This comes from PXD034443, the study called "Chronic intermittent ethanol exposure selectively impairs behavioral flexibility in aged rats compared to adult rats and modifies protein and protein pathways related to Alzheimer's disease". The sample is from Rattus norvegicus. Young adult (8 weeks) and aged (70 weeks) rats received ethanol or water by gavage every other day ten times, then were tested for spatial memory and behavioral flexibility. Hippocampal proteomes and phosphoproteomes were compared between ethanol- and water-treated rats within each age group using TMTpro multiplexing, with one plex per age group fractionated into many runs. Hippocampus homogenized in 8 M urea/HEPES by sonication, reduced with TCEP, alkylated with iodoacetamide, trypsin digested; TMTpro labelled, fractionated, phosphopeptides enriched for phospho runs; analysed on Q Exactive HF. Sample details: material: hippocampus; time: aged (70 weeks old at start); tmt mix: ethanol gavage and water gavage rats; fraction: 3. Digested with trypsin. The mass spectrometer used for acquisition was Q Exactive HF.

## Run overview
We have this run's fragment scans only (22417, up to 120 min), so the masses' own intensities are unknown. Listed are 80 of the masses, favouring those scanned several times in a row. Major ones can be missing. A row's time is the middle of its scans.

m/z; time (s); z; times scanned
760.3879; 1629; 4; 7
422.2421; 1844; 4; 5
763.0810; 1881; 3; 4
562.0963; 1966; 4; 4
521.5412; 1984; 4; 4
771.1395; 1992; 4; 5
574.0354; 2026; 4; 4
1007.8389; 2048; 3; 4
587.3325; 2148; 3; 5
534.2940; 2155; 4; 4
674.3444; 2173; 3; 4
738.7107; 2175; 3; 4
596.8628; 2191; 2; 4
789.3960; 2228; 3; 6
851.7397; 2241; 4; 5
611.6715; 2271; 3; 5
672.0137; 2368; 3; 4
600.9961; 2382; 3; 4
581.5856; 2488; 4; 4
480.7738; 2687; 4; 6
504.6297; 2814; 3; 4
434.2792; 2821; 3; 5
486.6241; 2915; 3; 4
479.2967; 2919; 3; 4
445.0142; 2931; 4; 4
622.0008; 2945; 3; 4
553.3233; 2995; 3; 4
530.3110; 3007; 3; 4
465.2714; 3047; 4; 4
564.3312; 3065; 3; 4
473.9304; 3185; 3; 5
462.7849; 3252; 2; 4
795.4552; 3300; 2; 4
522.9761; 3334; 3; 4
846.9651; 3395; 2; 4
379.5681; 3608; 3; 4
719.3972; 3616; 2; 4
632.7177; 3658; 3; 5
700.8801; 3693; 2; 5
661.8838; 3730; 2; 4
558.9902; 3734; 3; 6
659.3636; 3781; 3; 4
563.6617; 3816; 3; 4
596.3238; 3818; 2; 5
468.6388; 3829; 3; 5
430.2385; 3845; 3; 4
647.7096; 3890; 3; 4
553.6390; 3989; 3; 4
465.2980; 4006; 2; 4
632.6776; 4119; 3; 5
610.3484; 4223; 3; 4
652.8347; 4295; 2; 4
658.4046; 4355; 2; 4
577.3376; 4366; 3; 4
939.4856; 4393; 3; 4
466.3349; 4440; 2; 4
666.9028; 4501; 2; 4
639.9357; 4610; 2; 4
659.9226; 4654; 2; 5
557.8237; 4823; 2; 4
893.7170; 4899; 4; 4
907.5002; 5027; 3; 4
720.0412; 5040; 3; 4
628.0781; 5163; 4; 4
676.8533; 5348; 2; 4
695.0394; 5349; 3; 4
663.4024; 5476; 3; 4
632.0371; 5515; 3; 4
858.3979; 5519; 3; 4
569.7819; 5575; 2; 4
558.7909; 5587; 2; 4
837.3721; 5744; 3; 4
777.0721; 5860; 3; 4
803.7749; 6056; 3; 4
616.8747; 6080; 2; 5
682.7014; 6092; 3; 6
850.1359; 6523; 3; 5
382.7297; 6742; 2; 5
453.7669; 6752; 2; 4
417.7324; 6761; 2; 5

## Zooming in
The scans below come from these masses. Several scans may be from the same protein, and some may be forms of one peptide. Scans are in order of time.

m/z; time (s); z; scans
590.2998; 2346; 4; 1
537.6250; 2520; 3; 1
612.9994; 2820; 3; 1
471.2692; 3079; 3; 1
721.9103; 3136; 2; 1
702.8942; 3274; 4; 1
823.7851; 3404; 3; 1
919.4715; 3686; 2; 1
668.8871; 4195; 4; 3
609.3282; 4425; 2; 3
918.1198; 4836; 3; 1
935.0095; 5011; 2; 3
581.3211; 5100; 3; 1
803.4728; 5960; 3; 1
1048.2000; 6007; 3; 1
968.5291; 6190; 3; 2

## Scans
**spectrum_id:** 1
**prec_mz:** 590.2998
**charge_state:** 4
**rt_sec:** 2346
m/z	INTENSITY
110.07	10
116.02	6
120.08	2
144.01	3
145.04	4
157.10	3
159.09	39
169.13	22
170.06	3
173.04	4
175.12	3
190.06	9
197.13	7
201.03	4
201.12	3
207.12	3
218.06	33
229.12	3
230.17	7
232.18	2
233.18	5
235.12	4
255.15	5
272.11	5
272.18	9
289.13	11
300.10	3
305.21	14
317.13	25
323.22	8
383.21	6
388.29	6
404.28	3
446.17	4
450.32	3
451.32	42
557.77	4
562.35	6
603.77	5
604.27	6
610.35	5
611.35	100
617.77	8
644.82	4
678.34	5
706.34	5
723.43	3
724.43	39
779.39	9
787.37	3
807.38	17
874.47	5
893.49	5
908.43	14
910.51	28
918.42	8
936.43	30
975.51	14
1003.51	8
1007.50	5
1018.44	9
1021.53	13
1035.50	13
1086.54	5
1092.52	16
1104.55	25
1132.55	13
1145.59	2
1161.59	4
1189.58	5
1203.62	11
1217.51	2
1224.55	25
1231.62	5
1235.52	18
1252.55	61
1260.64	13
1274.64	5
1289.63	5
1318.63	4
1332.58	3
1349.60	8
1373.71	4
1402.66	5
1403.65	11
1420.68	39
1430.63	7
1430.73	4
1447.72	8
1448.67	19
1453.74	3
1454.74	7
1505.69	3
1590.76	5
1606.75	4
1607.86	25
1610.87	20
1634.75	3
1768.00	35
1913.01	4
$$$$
Best match: C[Carbamidomethyl]GVETSNNRPHPVWLC[Carbamidomethyl]K[TMTpro]
ID confidence: almost certain, 99%
Next best: none
From: Rabphilin-3A (Rph3a, P47709)
Explained peaks:
* 611.35 = y2
* 1252.55 = b11
* 451.32 = y1
* 724.43 = y3
* 159.09 = immonium W
* 1420.68 = a13
* 218.06 = b2
* 910.51 = y4
* 317.13 = b3
* 1224.55 = a11
* 169.13 = PV-CO internal
* 1448.67 = b13
* 1235.52 = b11-NH3
* 305.21 = whole tag
* 1021.53 = y14²⁺
* 289.13 = a3
* 110.07 = immonium H
* 190.06 = a2
* 1018.44 = b9
* 617.77 = b11-H2O²⁺
* 1349.60 = b12
* 197.13 = PV internal
* 383.21 = PVW internal
* 893.49 = y4-NH3
* 235.12 = PH internal
* 446.17 = b4
* 1913.01 = y13
* 1606.75 = a14
* 1332.58 = b12-NH3
* 157.10 = GV internal
* 201.12 = VE-CO internal
* 1634.75 = b14
* 207.12 = PH-CO internal
* 229.12 = VE internal

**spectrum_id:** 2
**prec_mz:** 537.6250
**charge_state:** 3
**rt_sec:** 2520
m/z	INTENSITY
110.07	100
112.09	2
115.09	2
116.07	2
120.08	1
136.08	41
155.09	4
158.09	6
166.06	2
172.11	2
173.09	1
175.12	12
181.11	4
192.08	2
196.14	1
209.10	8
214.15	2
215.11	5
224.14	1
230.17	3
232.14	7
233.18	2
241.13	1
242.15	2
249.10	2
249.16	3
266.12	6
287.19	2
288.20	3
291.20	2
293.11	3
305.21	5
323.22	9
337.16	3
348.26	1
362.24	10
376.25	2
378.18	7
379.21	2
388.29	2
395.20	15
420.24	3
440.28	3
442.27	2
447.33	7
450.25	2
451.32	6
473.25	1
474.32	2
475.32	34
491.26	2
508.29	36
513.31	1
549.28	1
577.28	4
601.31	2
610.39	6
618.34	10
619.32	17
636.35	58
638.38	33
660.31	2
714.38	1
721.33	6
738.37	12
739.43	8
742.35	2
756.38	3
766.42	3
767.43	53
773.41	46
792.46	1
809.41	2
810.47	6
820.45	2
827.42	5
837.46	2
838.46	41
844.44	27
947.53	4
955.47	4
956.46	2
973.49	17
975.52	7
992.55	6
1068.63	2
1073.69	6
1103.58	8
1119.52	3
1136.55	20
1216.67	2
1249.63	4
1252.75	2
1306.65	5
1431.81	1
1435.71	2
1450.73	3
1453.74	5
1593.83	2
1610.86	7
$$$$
Best match: [TMTpro]-GLYEAHQLYGR
ID confidence: almost certain, 99%
Next best: none
From: Glutathione hydrolase 7 (Ggt7, Q99MZ4)
Explained peaks:
* 110.07 = immonium H
* 636.35 = y5
* 767.43 = b4
* 773.41 = y6
* 136.08 = immonium Y
* 838.46 = b5
* 508.29 = y4
* 475.32 = b2
* 638.38 = b3
* 844.44 = y7
* 1136.55 = y9
* 619.32 = y5-NH3
* 973.49 = y8
* 395.20 = y3
* 175.12 = y1
* 362.24 = b1
* 739.43 = a4
* 1103.58 = b7
* 209.10 = AH internal
* 447.33 = a2
* 1610.86 = prec
* 975.52 = b6
* 378.18 = y3-NH3
* 232.14 = y2
* 158.09 = y1-NH3
* 610.39 = a3
* 266.12 = HQ internal
* 810.47 = a5
* 305.21 = whole tag
* 827.42 = y7-NH3
* 215.11 = y2-NH3
* 947.53 = a6
* 955.47 = y8-H2O
* 1249.63 = y10
* 181.11 = AH-CO internal
* 756.38 = y6-NH3
* 337.16 = AHQ internal
* 293.11 = YE internal
* 1119.52 = y9-NH3
* 214.15 = QL-CO internal
* 112.09 = immonium R-NH3
* 956.46 = y8-NH3
* 242.15 = QL internal
* 450.25 = AHQL internal
* 820.45 = b5-H2O
* 379.21 = HQL internal
* 491.26 = y4-NH3
* 1216.67 = b8

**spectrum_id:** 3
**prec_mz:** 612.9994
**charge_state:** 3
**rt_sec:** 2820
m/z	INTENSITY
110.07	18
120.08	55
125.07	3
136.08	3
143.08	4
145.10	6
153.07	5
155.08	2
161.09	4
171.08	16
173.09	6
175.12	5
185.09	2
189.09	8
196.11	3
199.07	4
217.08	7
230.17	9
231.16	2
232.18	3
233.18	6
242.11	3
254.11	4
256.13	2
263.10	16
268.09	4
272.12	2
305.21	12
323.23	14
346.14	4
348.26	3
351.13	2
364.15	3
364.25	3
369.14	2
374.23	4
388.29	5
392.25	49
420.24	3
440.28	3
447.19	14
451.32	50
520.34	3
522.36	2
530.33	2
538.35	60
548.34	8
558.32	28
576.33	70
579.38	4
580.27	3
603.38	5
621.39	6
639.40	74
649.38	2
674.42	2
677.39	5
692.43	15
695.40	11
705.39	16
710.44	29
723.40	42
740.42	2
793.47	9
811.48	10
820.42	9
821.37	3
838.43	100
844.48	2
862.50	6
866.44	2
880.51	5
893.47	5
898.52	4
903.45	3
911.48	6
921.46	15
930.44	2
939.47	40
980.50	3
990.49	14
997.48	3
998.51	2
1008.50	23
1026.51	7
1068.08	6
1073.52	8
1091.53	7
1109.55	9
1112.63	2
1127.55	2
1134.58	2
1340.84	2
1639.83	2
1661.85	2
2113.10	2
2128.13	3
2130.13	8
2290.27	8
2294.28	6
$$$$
Best match: [TMTpro]-SPSFDTSTATSK[TMTpro]
ID confidence: almost certain, 99%
Next best: none
From: Protein dispatched homolog 2 (Disp2, D3ZBZ6)
Explained peaks:
* 838.43 = b5
* 639.40 = y3
* 576.33 = b3
* 538.35 = y2
* 120.08 = immonium F
* 451.32 = y1
* 392.25 = b1
* 723.40 = b4
* 939.47 = b6
* 710.44 = y4
* 558.32 = b3-H2O
* 1008.50 = b7-H2O
* 263.10 = FD internal
* 705.39 = b4-H2O
* 171.08 = TS-H2O internal
* 692.43 = y4-H2O
* 921.46 = b6-H2O
* 447.19 = PSFD internal
* 305.21 = whole tag
* 695.40 = a4
* 811.48 = y5
* 1109.55 = b8-H2O
* 793.47 = y5-H2O
* 820.42 = b5-H2O
* 189.09 = TS internal
* 548.34 = a3
* 1026.51 = b7
* 217.08 = DT internal
* 145.10 = TA-CO internal
* 621.39 = y3-H2O
* 911.48 = a6
* 173.09 = TA internal
* 880.51 = y6-H2O
* 898.52 = y6
* 199.07 = DT-H2O internal
* 161.09 = TS-CO internal
* 346.14 = FDT-H2O internal
* 364.15 = FDT internal
* 364.25 = a1
* 520.34 = y2-H2O
* 998.51 = a7
* 1127.55 = b8
* 155.08 = TA-H2O internal
* 185.09 = PS internal

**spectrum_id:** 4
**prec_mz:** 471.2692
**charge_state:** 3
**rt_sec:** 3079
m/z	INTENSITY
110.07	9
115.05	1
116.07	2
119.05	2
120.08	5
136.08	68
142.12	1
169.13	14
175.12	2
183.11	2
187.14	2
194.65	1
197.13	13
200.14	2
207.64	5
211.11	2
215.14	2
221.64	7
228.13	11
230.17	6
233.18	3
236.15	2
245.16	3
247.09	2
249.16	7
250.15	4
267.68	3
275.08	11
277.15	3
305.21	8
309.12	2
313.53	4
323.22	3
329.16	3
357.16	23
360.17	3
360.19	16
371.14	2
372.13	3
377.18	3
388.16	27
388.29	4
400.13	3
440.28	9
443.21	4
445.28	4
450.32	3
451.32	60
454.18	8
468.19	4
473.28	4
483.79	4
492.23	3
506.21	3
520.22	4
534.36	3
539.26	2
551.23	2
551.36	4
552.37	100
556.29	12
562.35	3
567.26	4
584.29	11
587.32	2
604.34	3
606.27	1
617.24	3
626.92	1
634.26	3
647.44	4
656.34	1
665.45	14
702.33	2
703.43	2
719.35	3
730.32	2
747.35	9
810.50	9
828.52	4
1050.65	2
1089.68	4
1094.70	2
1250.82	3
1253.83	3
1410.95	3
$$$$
Best match: INC[Carbamidomethyl]PVYITK[TMTpro]
ID confidence: almost certain, 99%
Next best: none
From: Dihydropyrimidinase-related protein 1 (Crmp1, Q62950)
Explained peaks:
* 552.37 = y2
* 136.08 = immonium Y
* 451.32 = y1
* 388.16 = b3
* 357.16 = C[Carbamidomethyl]PV internal
* 360.19 = PVY internal
* 665.45 = y3
* 169.13 = PV-CO internal
* 197.13 = PV internal
* 556.29 = a5
* 275.08 = NC[Carbamidomethyl] internal
* 584.29 = b5
* 228.13 = b2
* 747.35 = b6
* 810.50 = y4-H2O
* 305.21 = whole tag
* 249.16 = YI-CO internal
* 647.44 = y3-H2O
* 473.28 = PVYI internal
* 828.52 = y4
* 520.22 = C[Carbamidomethyl]PVY internal
* 567.26 = b5-NH3
* 468.19 = b4-NH3
* 360.17 = a3
* 719.35 = a6
* 534.36 = y2-H2O
* 267.68 = y2-H2O²⁺
* 277.15 = YI internal
* 372.13 = NC[Carbamidomethyl]P internal
* 211.11 = b2-NH3
* 187.14 = IT-CO internal
* 371.14 = b3-NH3
* 730.32 = b6-NH3
* 247.09 = NC[Carbamidomethyl]-CO internal
* 200.14 = a2
* 215.14 = IT internal

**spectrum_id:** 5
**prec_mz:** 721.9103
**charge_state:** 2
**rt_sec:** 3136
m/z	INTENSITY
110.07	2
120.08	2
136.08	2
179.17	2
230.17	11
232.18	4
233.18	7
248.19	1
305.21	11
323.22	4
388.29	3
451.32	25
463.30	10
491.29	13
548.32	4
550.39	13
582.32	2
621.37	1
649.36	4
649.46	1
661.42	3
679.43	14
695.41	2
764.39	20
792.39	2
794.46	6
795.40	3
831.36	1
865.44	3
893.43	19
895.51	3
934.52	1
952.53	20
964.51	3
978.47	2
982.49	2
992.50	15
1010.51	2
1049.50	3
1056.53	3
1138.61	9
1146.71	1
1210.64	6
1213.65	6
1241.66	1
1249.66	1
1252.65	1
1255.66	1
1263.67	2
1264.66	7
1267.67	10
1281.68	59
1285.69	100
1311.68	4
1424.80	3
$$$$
Best match: [TMTpro]-WGTDEVK[TMTpro]
ID confidence: almost certain, 99%
Next best: none
From: Annexin A4 (Anxa4, P55260)
Explained peaks:
* 451.32 = y1
* 952.53 = y6
* 764.39 = b4
* 893.43 = b5
* 992.50 = b6
* 679.43 = y3
* 550.39 = y2
* 491.29 = b1
* 305.21 = whole tag
* 463.30 = a1
* 794.46 = y4
* 649.36 = b3
* 548.32 = b2
* 895.51 = y5
* 865.44 = a5
* 964.51 = a6
* 661.42 = y3-H2O
* 621.37 = a3
* 934.52 = y6-H2O

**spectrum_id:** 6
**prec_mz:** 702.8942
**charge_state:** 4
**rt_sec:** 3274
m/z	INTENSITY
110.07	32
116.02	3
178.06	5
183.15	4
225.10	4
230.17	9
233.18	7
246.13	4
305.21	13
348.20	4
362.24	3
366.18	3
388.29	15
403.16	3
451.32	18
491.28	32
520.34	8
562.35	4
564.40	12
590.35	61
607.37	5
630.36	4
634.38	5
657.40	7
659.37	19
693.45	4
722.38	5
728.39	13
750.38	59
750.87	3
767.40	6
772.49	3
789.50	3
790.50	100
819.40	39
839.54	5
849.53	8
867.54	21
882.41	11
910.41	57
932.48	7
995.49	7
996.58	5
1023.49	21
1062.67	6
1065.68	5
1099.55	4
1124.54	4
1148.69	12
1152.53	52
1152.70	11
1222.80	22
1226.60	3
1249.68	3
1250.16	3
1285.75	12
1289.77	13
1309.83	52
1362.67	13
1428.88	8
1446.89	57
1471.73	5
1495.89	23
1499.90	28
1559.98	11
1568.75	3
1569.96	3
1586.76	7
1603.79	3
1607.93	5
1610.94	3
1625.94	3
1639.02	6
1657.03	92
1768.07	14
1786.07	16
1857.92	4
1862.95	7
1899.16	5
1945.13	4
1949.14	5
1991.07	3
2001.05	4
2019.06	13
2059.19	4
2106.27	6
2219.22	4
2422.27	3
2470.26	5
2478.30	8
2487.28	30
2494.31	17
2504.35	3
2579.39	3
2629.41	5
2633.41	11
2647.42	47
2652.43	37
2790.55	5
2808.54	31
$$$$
Best match: [TMTpro]-GEVC[Carbamidomethyl]C[Carbamidomethyl]IEPLHSK[TMTpro]PELK[TMTpro]
ID confidence: almost certain, 99%
Next best: none
From: VPS8 subunit of CORVET complex (Vps8, A0A8I5XWN5)
Explained peaks:
* 790.50 = y4
* 1657.03 = y9
* 590.35 = b3
* 750.38 = b4
* 1446.89 = y7
* 910.41 = b5
* 1152.53 = b7
* 1309.83 = y6
* 110.07 = immonium H
* 491.28 = b2
* 2808.54 = prec
* 1222.80 = y5
* 1023.49 = b6
* 867.54 = PLHSK[TMTpro] internal
* 451.32 = y1
* 1786.07 = y10
* 1768.07 = y10-H2O
* 1362.67 = b9
* 2019.06 = b12
* 305.21 = whole tag
* 564.40 = y2
* 1559.98 = y8
* 882.41 = a5
* 1428.88 = y7-H2O
* 520.34 = SK[TMTpro] internal
* 1586.76 = b11
* 657.40 = HSK[TMTpro] internal
* 995.49 = a6
* 1639.02 = y9-H2O
* 722.38 = a4
* 1899.16 = y11
* 2059.19 = y12
* 562.35 = a3
* 348.20 = PLH internal
* 2001.05 = b12-H2O
* 693.45 = y3
* 1124.54 = a7
* 2219.22 = y13
* 225.10 = HS internal
* 1568.75 = b11-H2O
* 772.49 = y4-H2O
* 403.16 = C[Carbamidomethyl]IE internal
* 362.24 = b1
* 1991.07 = a12

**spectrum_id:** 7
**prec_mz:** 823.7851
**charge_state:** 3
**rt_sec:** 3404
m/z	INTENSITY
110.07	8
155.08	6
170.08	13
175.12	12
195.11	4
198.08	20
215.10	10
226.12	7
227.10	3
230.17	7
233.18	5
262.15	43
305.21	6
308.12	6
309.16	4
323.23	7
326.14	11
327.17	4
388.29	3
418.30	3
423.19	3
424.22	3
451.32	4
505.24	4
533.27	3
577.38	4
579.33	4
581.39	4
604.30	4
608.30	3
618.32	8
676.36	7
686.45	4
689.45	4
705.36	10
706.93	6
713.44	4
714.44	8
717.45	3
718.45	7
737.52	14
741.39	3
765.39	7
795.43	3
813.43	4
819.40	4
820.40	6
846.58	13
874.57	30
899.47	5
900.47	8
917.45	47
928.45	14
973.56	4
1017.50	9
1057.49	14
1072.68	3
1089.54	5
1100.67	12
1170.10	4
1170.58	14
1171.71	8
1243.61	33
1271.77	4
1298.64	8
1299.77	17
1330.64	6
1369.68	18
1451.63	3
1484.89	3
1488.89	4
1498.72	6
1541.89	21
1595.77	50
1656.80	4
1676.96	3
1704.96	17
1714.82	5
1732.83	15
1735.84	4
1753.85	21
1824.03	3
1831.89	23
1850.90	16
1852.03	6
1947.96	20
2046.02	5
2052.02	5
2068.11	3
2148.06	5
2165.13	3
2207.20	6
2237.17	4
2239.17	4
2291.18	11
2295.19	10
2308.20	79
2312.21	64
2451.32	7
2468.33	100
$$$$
Best match: [TMTpro]-K[TMTpro]HPEAQLEYFIQDSR
ID confidence: almost certain, 99%
Next best: none
From: Acyl-CoA synthetase family member 3 (Acsf3, D3ZUX7)
Explained peaks:
* 1595.77 = y13
* 262.15 = y2
* 874.57 = b2
* 1541.89 = b8
* 1369.68 = y11
* 1704.96 = b9
* 1299.77 = b6
* 1732.83 = y14
* 928.45 = y7
* 1057.49 = y8
* 1170.58 = y9
* 737.52 = b1
* 846.58 = a2
* 175.12 = y1
* 1100.67 = b4
* 1298.64 = y10
* 618.32 = y5
* 110.07 = immonium H
* 1171.71 = b5
* 765.39 = y6
* 305.21 = whole tag
* 1852.03 = b10
* 1498.72 = y12
* 706.93 = b7²⁺
* 1714.82 = y14-H2O
* 1271.77 = a6
* 505.24 = y4
* 1072.68 = a4
* 1676.96 = a9
* 1824.03 = a10

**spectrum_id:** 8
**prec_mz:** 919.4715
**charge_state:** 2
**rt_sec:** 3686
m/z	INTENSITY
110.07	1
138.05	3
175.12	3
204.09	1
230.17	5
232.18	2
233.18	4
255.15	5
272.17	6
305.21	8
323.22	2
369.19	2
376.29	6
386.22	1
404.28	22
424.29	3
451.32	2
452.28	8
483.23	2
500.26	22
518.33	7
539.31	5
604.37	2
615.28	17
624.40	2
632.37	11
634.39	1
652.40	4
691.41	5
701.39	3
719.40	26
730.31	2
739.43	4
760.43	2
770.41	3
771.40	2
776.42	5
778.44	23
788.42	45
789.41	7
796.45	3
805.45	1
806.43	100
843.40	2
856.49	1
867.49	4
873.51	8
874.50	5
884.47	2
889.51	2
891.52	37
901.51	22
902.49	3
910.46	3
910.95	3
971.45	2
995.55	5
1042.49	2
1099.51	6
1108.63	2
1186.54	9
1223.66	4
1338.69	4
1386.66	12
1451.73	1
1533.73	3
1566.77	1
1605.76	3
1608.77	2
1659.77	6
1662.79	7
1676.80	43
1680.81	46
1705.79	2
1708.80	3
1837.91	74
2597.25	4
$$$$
Best match: [TMTpro]-FSLSGAQIDDNNPR
ID confidence: almost certain, 99%
Next best: none
From: Dihydropyrimidinase-related protein 1 (Crmp1, Q62950)
Explained peaks:
* 778.44 = b5-H2O
* 500.26 = y4
* 615.28 = y5
* 1386.66 = y13
* 1186.54 = y11
* 452.28 = b1
* 305.21 = whole tag
* 1099.51 = y10
* 272.17 = y2
* 255.15 = y2-NH3
* 995.55 = b7
* 539.31 = b2
* 652.40 = b3
* 1338.69 = b10
* 867.49 = b6
* 1223.66 = b9
* 739.43 = b4
* 424.29 = a1
* 175.12 = y1
* 796.45 = b5
* 910.95 = prec-NH3²⁺
* 910.46 = prec-H2O²⁺
* 369.19 = y3-NH3
* 730.31 = y6
* 971.45 = y8
* 1108.63 = b8
* 1042.49 = y9
* 843.40 = y7
* 483.23 = y4-NH3
* 624.40 = a3
* 386.22 = y3
* 1566.77 = b12
* 634.39 = b3-H2O

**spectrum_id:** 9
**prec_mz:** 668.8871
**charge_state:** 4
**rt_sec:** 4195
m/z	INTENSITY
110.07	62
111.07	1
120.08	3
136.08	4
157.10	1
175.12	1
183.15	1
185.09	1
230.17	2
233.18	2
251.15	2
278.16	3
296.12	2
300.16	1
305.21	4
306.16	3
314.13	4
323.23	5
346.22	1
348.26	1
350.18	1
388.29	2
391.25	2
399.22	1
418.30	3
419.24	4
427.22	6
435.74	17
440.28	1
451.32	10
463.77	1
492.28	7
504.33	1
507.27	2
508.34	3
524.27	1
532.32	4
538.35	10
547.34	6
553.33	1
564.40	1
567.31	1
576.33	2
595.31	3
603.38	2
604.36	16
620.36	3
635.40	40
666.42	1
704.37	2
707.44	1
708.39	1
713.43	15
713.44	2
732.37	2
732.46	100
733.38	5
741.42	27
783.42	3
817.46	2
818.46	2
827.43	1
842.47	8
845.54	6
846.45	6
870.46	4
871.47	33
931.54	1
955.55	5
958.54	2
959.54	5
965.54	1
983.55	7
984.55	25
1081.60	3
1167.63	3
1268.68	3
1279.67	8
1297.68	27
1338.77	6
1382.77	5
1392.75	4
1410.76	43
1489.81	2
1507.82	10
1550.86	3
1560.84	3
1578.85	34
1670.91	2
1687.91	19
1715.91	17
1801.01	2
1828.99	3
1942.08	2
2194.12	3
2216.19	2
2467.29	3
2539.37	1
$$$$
Best match: [TMTpro]-LEGHELPSELPAHLLPPSK[TMTpro]
ID confidence: almost certain, 99%
Next best: none
From: EH domain-containing protein 3 (Ehd3, Q8R491)
Explained peaks:
* 732.46 = y4
* 110.07 = immonium H
* 635.40 = y3
* 741.42 = b4
* 435.74 = b5²⁺
* 604.36 = b3
* 713.43 = a4
* 538.35 = y2
* 451.32 = y1
* 842.47 = a5
* 492.28 = b6²⁺
* 983.55 = b6
* 845.54 = y5
* 547.34 = b2
* 427.22 = ELPS internal
* 955.55 = a6
* 419.24 = LPAH internal
* 870.46 = b5
* 305.21 = whole tag
* 532.32 = PAHLL internal
* 314.13 = PSE internal
* 595.31 = PSELPA internal
* 418.30 = b1
* 306.16 = PAH internal
* 1167.63 = b8
* 296.12 = PSE-H2O internal
* 251.15 = HL internal
* 185.09 = PS internal
* 524.27 = PSELP internal
* 965.54 = b6-H2O
* 157.10 = PS-CO internal

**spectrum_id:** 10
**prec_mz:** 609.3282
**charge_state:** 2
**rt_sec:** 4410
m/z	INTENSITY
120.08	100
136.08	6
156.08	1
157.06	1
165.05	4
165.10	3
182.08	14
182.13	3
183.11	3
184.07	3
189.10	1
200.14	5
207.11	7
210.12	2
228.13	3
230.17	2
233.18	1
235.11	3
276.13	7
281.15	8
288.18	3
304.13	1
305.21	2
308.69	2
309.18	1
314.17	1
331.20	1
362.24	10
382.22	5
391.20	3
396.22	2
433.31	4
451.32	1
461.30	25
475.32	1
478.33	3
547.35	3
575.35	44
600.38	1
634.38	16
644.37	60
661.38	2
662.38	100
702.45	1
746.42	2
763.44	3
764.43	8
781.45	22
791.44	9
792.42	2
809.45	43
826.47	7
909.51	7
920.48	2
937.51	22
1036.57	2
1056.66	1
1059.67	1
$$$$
Best match: [TMTpro]-GVNSFQVY
ID confidence: almost certain, 99%
Next best: none
From: Dihydropyrimidinase-related protein 1 (Crmp1, Q62950)
Explained peaks:
* 662.38 = b4
* 120.08 = immonium F
* 644.37 = b4-H2O
* 575.35 = b3
* 809.45 = b5
* 461.30 = b2
* 781.45 = a5
* 937.51 = b6
* 634.38 = a4
* 182.08 = y1
* 362.24 = b1
* 791.44 = b5-H2O
* 281.15 = y2
* 909.51 = a6
* 276.13 = FQ internal
* 207.11 = SF-CO internal
* 136.08 = immonium Y
* 200.14 = QV-CO internal
* 433.31 = a2
* 391.20 = y3-H2O
* 547.35 = a3
* 235.11 = SF internal
* 228.13 = QV internal
* 792.42 = b5-NH3
* 305.21 = whole tag
* 920.48 = b6-NH3
* 1036.57 = b7

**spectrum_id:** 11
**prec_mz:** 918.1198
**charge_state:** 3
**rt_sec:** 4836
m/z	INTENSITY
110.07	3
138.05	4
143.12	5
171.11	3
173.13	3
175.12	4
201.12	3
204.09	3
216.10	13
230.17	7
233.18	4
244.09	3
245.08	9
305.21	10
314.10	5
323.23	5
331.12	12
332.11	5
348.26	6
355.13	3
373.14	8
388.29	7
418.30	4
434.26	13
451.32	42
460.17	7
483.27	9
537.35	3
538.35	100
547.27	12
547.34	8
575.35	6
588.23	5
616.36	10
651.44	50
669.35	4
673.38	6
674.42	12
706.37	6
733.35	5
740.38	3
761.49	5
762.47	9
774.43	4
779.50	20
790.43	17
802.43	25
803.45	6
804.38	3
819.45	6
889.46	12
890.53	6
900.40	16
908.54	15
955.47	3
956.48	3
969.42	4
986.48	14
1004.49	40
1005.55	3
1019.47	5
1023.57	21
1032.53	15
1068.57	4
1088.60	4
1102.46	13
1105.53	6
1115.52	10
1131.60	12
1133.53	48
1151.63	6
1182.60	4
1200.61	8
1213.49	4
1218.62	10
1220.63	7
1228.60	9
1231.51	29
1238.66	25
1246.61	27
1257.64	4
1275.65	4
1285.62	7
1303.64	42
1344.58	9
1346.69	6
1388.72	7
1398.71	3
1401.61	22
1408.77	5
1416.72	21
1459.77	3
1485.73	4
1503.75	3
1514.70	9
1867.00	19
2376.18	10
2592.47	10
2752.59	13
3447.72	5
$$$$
Best match: [TMTpro]-ELS[Phospho]GESDELGISQDEQLSK[TMTpro]
ID confidence: almost certain, 98%
Next best: none
From: SH3 domain-containing kinase-binding protein 1 (Sh3kbp1, Q925Q9)
Explained peaks:
* 538.35 = y2
* 651.44 = y3
* 1133.53 = b8-H3PO4
* 1303.64 = b10-H3PO4
* 451.32 = y1
* 1004.49 = b7-H3PO4
* 1231.51 = b8
* 1246.61 = b9-H3PO4
* 1238.66 = y8
* 802.43 = b5-H3PO4
* 1401.61 = b10
* 1416.72 = b11-H3PO4
* 1023.57 = y6
* 779.50 = y4
* 900.40 = b5
* 908.54 = y5
* 434.26 = b1
* 1102.46 = b7
* 216.10 = SQ internal
* 889.46 = b6-H3PO4
* 331.12 = SQD internal
* 305.21 = whole tag
* 616.36 = b3-H3PO4
* 762.47 = y4-NH3
* 1344.58 = b9
* 1514.70 = b11
* 245.08 = DE internal
* 547.34 = b2
* 373.14 = QDE internal
* 460.17 = SQDE internal
* 1220.63 = y8-H2O
* 1151.63 = y7
* 890.53 = y5-H2O
* 673.38 = b4-H3PO4
* 314.10 = ESD-H2O internal
* 332.11 = ESD internal
* 143.12 = LG-CO internal
* 761.49 = y4-H2O
* 1408.77 = y10
* 969.42 = b6-H2O
* 1213.49 = b8-H2O
* 1005.55 = y6-H2O
* 244.09 = QD internal
* 201.12 = IS internal
* 1503.75 = b12-H3PO4
* 171.11 = LG internal
* 355.13 = QDE-H2O internal
* 173.13 = IS-CO internal

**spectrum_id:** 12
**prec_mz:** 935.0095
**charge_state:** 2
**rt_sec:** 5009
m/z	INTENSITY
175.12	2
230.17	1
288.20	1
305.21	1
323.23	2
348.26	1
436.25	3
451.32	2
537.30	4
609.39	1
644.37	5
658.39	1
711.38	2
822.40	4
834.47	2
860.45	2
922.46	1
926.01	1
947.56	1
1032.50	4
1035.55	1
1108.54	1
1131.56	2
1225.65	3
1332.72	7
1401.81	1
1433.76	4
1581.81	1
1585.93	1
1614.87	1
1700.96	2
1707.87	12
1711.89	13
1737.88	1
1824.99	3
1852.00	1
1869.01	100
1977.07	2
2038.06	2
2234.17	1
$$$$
Best match: [TMTpro]-MTPTVLYDVQELR
ID confidence: almost certain, 99%
Next best: none
From: Annexin A4 (Anxa4, P55260)
Explained peaks:
* 1869.01 = prec
* 1332.72 = y11
* 644.37 = y5
* 537.30 = b2
* 1433.76 = y12
* 436.25 = b1
* 1225.65 = b8
* 175.12 = y1
* 834.47 = b5
* 926.01 = prec-H2O²⁺
* 305.21 = whole tag
* 288.20 = y2
* 947.56 = b6
* 922.46 = y7
* 1035.55 = y8
* 1581.81 = b11

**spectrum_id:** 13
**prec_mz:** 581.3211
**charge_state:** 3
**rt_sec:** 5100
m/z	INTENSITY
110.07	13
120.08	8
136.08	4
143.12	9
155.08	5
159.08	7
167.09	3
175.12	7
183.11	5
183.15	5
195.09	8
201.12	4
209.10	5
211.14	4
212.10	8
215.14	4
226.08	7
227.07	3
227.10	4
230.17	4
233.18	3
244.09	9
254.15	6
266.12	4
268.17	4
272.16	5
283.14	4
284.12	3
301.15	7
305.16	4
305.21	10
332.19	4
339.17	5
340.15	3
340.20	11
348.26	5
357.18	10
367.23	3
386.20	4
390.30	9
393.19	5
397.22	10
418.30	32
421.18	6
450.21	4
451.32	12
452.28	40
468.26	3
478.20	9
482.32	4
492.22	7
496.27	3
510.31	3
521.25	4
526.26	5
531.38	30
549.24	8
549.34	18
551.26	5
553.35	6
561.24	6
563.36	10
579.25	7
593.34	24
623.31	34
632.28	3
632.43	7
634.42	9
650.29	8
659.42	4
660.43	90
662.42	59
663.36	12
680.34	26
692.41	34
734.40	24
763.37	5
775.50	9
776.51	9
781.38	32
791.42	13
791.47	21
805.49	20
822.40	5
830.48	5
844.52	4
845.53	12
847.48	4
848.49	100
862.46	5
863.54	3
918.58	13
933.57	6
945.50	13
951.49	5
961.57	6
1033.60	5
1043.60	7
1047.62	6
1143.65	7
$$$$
Best match: [TMTpro]-ILEMGITGPEGHAL
ID confidence: almost certain, 99%
Next best: none
From: Dihydropyrimidinase-related protein 1 (Crmp1, Q62950)
Explained peaks:
* 848.49 = b5
* 660.43 = b3
* 623.31 = y6
* 418.30 = b1
* 781.38 = y8
* 531.38 = b2
* 680.34 = y7
* 791.47 = b4
* 110.07 = immonium H
* 340.20 = y3
* 305.21 = whole tag
* 397.22 = y4
* 390.30 = a1
* 632.43 = a3
* 492.22 = PEGHA internal
* 933.57 = a6
* 421.18 = PEGH internal
* 961.57 = b6
* 254.15 = GIT-H2O internal
* 763.37 = y8-H2O
* 526.26 = y5
* 951.49 = y10
* 272.16 = GIT internal
* 830.48 = b5-H2O
* 266.12 = GHA internal
* 284.12 = GPE internal

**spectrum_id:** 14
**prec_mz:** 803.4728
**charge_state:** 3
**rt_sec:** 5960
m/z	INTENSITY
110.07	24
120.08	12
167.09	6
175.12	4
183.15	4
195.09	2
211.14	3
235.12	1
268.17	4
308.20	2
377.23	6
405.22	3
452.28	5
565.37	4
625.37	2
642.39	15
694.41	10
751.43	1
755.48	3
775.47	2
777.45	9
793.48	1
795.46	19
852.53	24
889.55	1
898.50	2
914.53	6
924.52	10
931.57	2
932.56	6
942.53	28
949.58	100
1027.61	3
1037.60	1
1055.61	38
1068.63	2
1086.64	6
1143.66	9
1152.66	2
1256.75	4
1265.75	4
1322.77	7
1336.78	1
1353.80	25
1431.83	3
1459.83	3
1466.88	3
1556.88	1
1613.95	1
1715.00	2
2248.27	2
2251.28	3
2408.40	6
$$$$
Best match: [TMTpro]-FLETFLPLGHPPLPGSLLR
ID confidence: almost certain, 99%
Next best: none
From: Glutathione hydrolase 7 (Ggt7, Q99MZ4)
Explained peaks:
* 949.58 = y9
* 1055.61 = b6
* 942.53 = b5
* 1353.80 = y13
* 110.07 = immonium H
* 852.53 = y8
* 795.46 = b4
* 642.39 = y6
* 120.08 = immonium F
* 694.41 = b3
* 924.52 = b5-H2O
* 777.45 = b4-H2O
* 1143.66 = y11
* 1322.77 = b9
* 167.09 = GH-CO internal
* 2408.40 = prec
* 914.53 = a5
* 1086.64 = y10
* 452.28 = b1
* 565.37 = b2
* 183.15 = LP-CO internal
* 268.17 = PLG internal
* 1265.75 = b8
* 1256.75 = y12
* 175.12 = y1
* 1027.61 = a6
* 405.22 = PLGH internal
* 1431.83 = a10
* 1466.88 = y14
* 1459.83 = b10
* 755.48 = y7
* 211.14 = LP internal
* 625.37 = y6-NH3
* 1068.63 = y10-H2O
* 308.20 = PPL internal
* 931.57 = y9-H2O
* 195.09 = GH internal
* 1152.66 = b7
* 1715.00 = y16
* 1037.60 = b6-H2O
* 235.12 = HP internal
* 1336.78 = y13-NH3
* 1613.95 = y15
* 1556.88 = b11

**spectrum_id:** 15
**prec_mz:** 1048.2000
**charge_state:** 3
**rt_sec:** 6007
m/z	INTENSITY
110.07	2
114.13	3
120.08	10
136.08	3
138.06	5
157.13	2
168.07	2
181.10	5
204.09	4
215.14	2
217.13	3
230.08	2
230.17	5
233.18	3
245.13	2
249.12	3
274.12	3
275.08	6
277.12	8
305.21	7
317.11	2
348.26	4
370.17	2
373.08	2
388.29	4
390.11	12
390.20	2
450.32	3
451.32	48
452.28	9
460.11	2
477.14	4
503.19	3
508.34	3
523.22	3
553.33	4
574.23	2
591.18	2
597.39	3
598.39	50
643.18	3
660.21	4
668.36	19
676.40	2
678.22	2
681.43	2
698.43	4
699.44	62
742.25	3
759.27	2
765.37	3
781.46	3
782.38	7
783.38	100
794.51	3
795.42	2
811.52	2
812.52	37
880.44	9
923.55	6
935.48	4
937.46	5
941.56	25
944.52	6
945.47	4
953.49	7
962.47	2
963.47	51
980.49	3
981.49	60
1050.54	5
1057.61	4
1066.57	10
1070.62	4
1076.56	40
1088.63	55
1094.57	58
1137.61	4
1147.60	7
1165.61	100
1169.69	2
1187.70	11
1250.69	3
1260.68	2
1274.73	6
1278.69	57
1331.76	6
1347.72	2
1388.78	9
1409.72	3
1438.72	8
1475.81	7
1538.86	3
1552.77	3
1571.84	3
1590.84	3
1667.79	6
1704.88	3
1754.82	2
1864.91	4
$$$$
Best match: [TMTpro]-FTDDPTLAIC[Carbamidomethyl]NDSGGSVFELTFK[TMTpro]
ID confidence: almost certain, 99%
Next best: none
From: VPS8 subunit of CORVET complex (Vps8, A0A8I5XWN5)
Explained peaks:
* 1165.61 = b8
* 783.38 = b4
* 699.44 = y3
* 981.49 = b6
* 1094.57 = b7
* 1278.69 = b9
* 1088.63 = y6
* 963.47 = b6-H2O
* 598.39 = y2
* 451.32 = y1
* 1076.56 = b7-H2O
* 812.52 = y4
* 941.56 = y5
* 668.36 = b3
* 390.11 = C[Carbamidomethyl]ND internal
* 1187.70 = y7
* 1066.57 = a7
* 120.08 = immonium F
* 452.28 = b1
* 1388.78 = y10
* 880.44 = b5
* 1438.72 = b10
* 277.12 = FE internal
* 1147.60 = b8-H2O
* 1475.81 = y11
* 305.21 = whole tag
* 953.49 = a6
* 1274.73 = y8
* 1331.76 = y9
* 923.55 = y5-H2O
* 275.08 = C[Carbamidomethyl]N internal
* 1667.79 = b12
* 1137.61 = a8
* 553.33 = b2
* 477.14 = C[Carbamidomethyl]NDS internal
* 1864.91 = y14
* 1070.62 = y6-H2O
* 1250.69 = a9
* 1590.84 = y12
* 765.37 = b4-H2O
* 1704.88 = y13
* 794.51 = y4-H2O
* 1552.77 = b11
* 274.12 = IC[Carbamidomethyl] internal
* 503.19 = IC[Carbamidomethyl]ND internal
* 249.12 = TF internal
* 215.14 = TL internal
* 1169.69 = y7-H2O
* 1260.68 = b9-H2O
* 681.43 = y3-H2O
* 317.11 = NDS internal
* 1754.82 = b13
* 390.20 = FEL internal
* 230.08 = ND internal

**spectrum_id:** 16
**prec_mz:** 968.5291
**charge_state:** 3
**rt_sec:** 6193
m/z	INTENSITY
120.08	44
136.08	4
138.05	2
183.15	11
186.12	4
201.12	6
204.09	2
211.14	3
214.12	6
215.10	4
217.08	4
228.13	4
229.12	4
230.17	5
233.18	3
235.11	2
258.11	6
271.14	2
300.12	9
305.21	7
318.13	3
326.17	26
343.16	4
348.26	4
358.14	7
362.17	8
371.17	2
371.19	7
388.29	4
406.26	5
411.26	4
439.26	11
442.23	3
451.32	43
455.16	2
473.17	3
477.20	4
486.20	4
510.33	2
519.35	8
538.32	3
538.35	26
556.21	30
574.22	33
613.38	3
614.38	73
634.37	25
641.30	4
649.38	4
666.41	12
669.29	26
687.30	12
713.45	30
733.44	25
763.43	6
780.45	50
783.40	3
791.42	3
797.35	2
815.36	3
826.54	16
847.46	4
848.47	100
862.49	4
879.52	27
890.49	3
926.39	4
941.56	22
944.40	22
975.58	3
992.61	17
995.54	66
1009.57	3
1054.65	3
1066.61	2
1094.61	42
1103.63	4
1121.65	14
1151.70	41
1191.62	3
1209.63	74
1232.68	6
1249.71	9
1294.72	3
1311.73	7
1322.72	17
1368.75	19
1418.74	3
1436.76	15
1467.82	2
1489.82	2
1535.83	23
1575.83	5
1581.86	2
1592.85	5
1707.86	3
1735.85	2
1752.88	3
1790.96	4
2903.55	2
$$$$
Best match: [TMTpro]-TIDVDFVDINVGC[Carbamidomethyl]PIDLVYK[TMTpro]
ID confidence: almost certain, 99%
Next best: none
From: tRNA-dihydrouridine(47) synthase [NAD(P)(+)]-like (Dus3l, Q3KRC5)
Explained peaks:
* 848.47 = b5
* 1209.63 = b8
* 614.38 = y2
* 995.54 = b6
* 120.08 = immonium F
* 451.32 = y1
* 1094.61 = b7
* 1151.70 = y7
* 713.45 = y3
* 326.17 = PID internal
* 733.44 = b4
* 634.37 = b3
* 1535.83 = b11
* 941.56 = y5
* 1368.75 = y9
* 1322.72 = b9
* 826.54 = y4
* 1436.76 = b10
* 439.26 = PIDL internal
* 183.15 = PI-CO internal
* 519.35 = b2
* 362.17 = VDF internal
* 305.21 = whole tag
* 1311.73 = y8
* 214.12 = NV internal
* 201.12 = ID-CO internal
* 1592.85 = b12
* 406.26 = b1
* 1575.83 = b12-NH3
* 343.16 = DIN internal
* 477.20 = DVDF internal
* 229.12 = ID internal
* 486.20 = C[Carbamidomethyl]PID internal
* 228.13 = IN internal
* 136.08 = immonium Y
* 186.12 = NV-CO internal
* 215.10 = DV internal
* 211.14 = PI internal
* 1054.65 = y6
* 538.32 = PIDLV internal
* 442.23 = VDIN internal
* 1191.62 = b8-H2O
* 1294.72 = a9
* 1752.88 = b13
* 1418.74 = b10-H2O
* 1467.82 = y10
* 2903.55 = prec
* 1581.86 = y11
* 1735.85 = b13-NH3
* 1066.61 = a7
* 371.17 = C[Carbamidomethyl]PI internal
* 271.14 = NVG internal

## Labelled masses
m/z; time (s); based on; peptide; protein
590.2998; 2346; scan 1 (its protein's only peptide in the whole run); C[Carbamidomethyl]GVETSNNRPHPVWLC[Carbamidomethyl]K[TMTpro]; Rph3a (rests on one peptide)
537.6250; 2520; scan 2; [TMTpro]-GLYEAHQLYGR; Ggt7
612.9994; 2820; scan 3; [TMTpro]-SPSFDTSTATSK[TMTpro]; Disp2
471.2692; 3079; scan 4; INC[Carbamidomethyl]PVYITK[TMTpro]; Crmp1
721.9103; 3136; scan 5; [TMTpro]-WGTDEVK[TMTpro]; Anxa4
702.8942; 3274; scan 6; [TMTpro]-GEVC[Carbamidomethyl]C[Carbamidomethyl]IEPLHSK[TMTpro]PELK[TMTpro]; Vps8
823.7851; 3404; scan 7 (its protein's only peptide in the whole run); [TMTpro]-K[TMTpro]HPEAQLEYFIQDSR; Acsf3 (rests on one peptide)
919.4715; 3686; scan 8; [TMTpro]-FSLSGAQIDDNNPR; Crmp1
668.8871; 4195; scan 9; [TMTpro]-LEGHELPSELPAHLLPPSK[TMTpro]; Ehd3
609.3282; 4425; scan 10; [TMTpro]-GVNSFQVY; Crmp1
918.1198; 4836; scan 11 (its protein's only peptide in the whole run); [TMTpro]-ELS[Phospho]GESDELGISQDEQLSK[TMTpro]; Sh3kbp1 (rests on one peptide)
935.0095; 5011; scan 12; [TMTpro]-MTPTVLYDVQELR; Anxa4
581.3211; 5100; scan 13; [TMTpro]-ILEMGITGPEGHAL; Crmp1
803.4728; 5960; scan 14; [TMTpro]-FLETFLPLGHPPLPGSLLR; Ggt7
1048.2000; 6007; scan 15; [TMTpro]-FTDDPTLAIC[Carbamidomethyl]NDSGGSVFELTFK[TMTpro]; Vps8
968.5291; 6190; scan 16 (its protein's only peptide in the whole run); [TMTpro]-TIDVDFVDINVGC[Carbamidomethyl]PIDLVYK[TMTpro]; Dus3l (rests on one peptide)

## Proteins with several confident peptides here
- Scans 2 and 14: 2 peptides of Glutathione hydrolase 7 (Ggt7, Q99MZ4). These scans cover residues 238-248 and 288-306 of its 662 residues.
- Scans 4, 8, 10 and 13: 4 peptides of Dihydropyrimidinase-related protein 1 (Crmp1, Q62950). These scans cover residues 160-167, 212-225, 246-254 and 539-552 of its 572 residues.
- Scans 5 and 12: 2 peptides of Annexin A4 (Anxa4, P55260). These scans cover residues 84-96 and 186-192 of its 319 residues.
- Scans 6 and 15: 2 peptides of VPS8 subunit of CORVET complex (Vps8, A0A8I5XWN5). These scans cover residues 250-272 and 291-306 of its 1431 residues.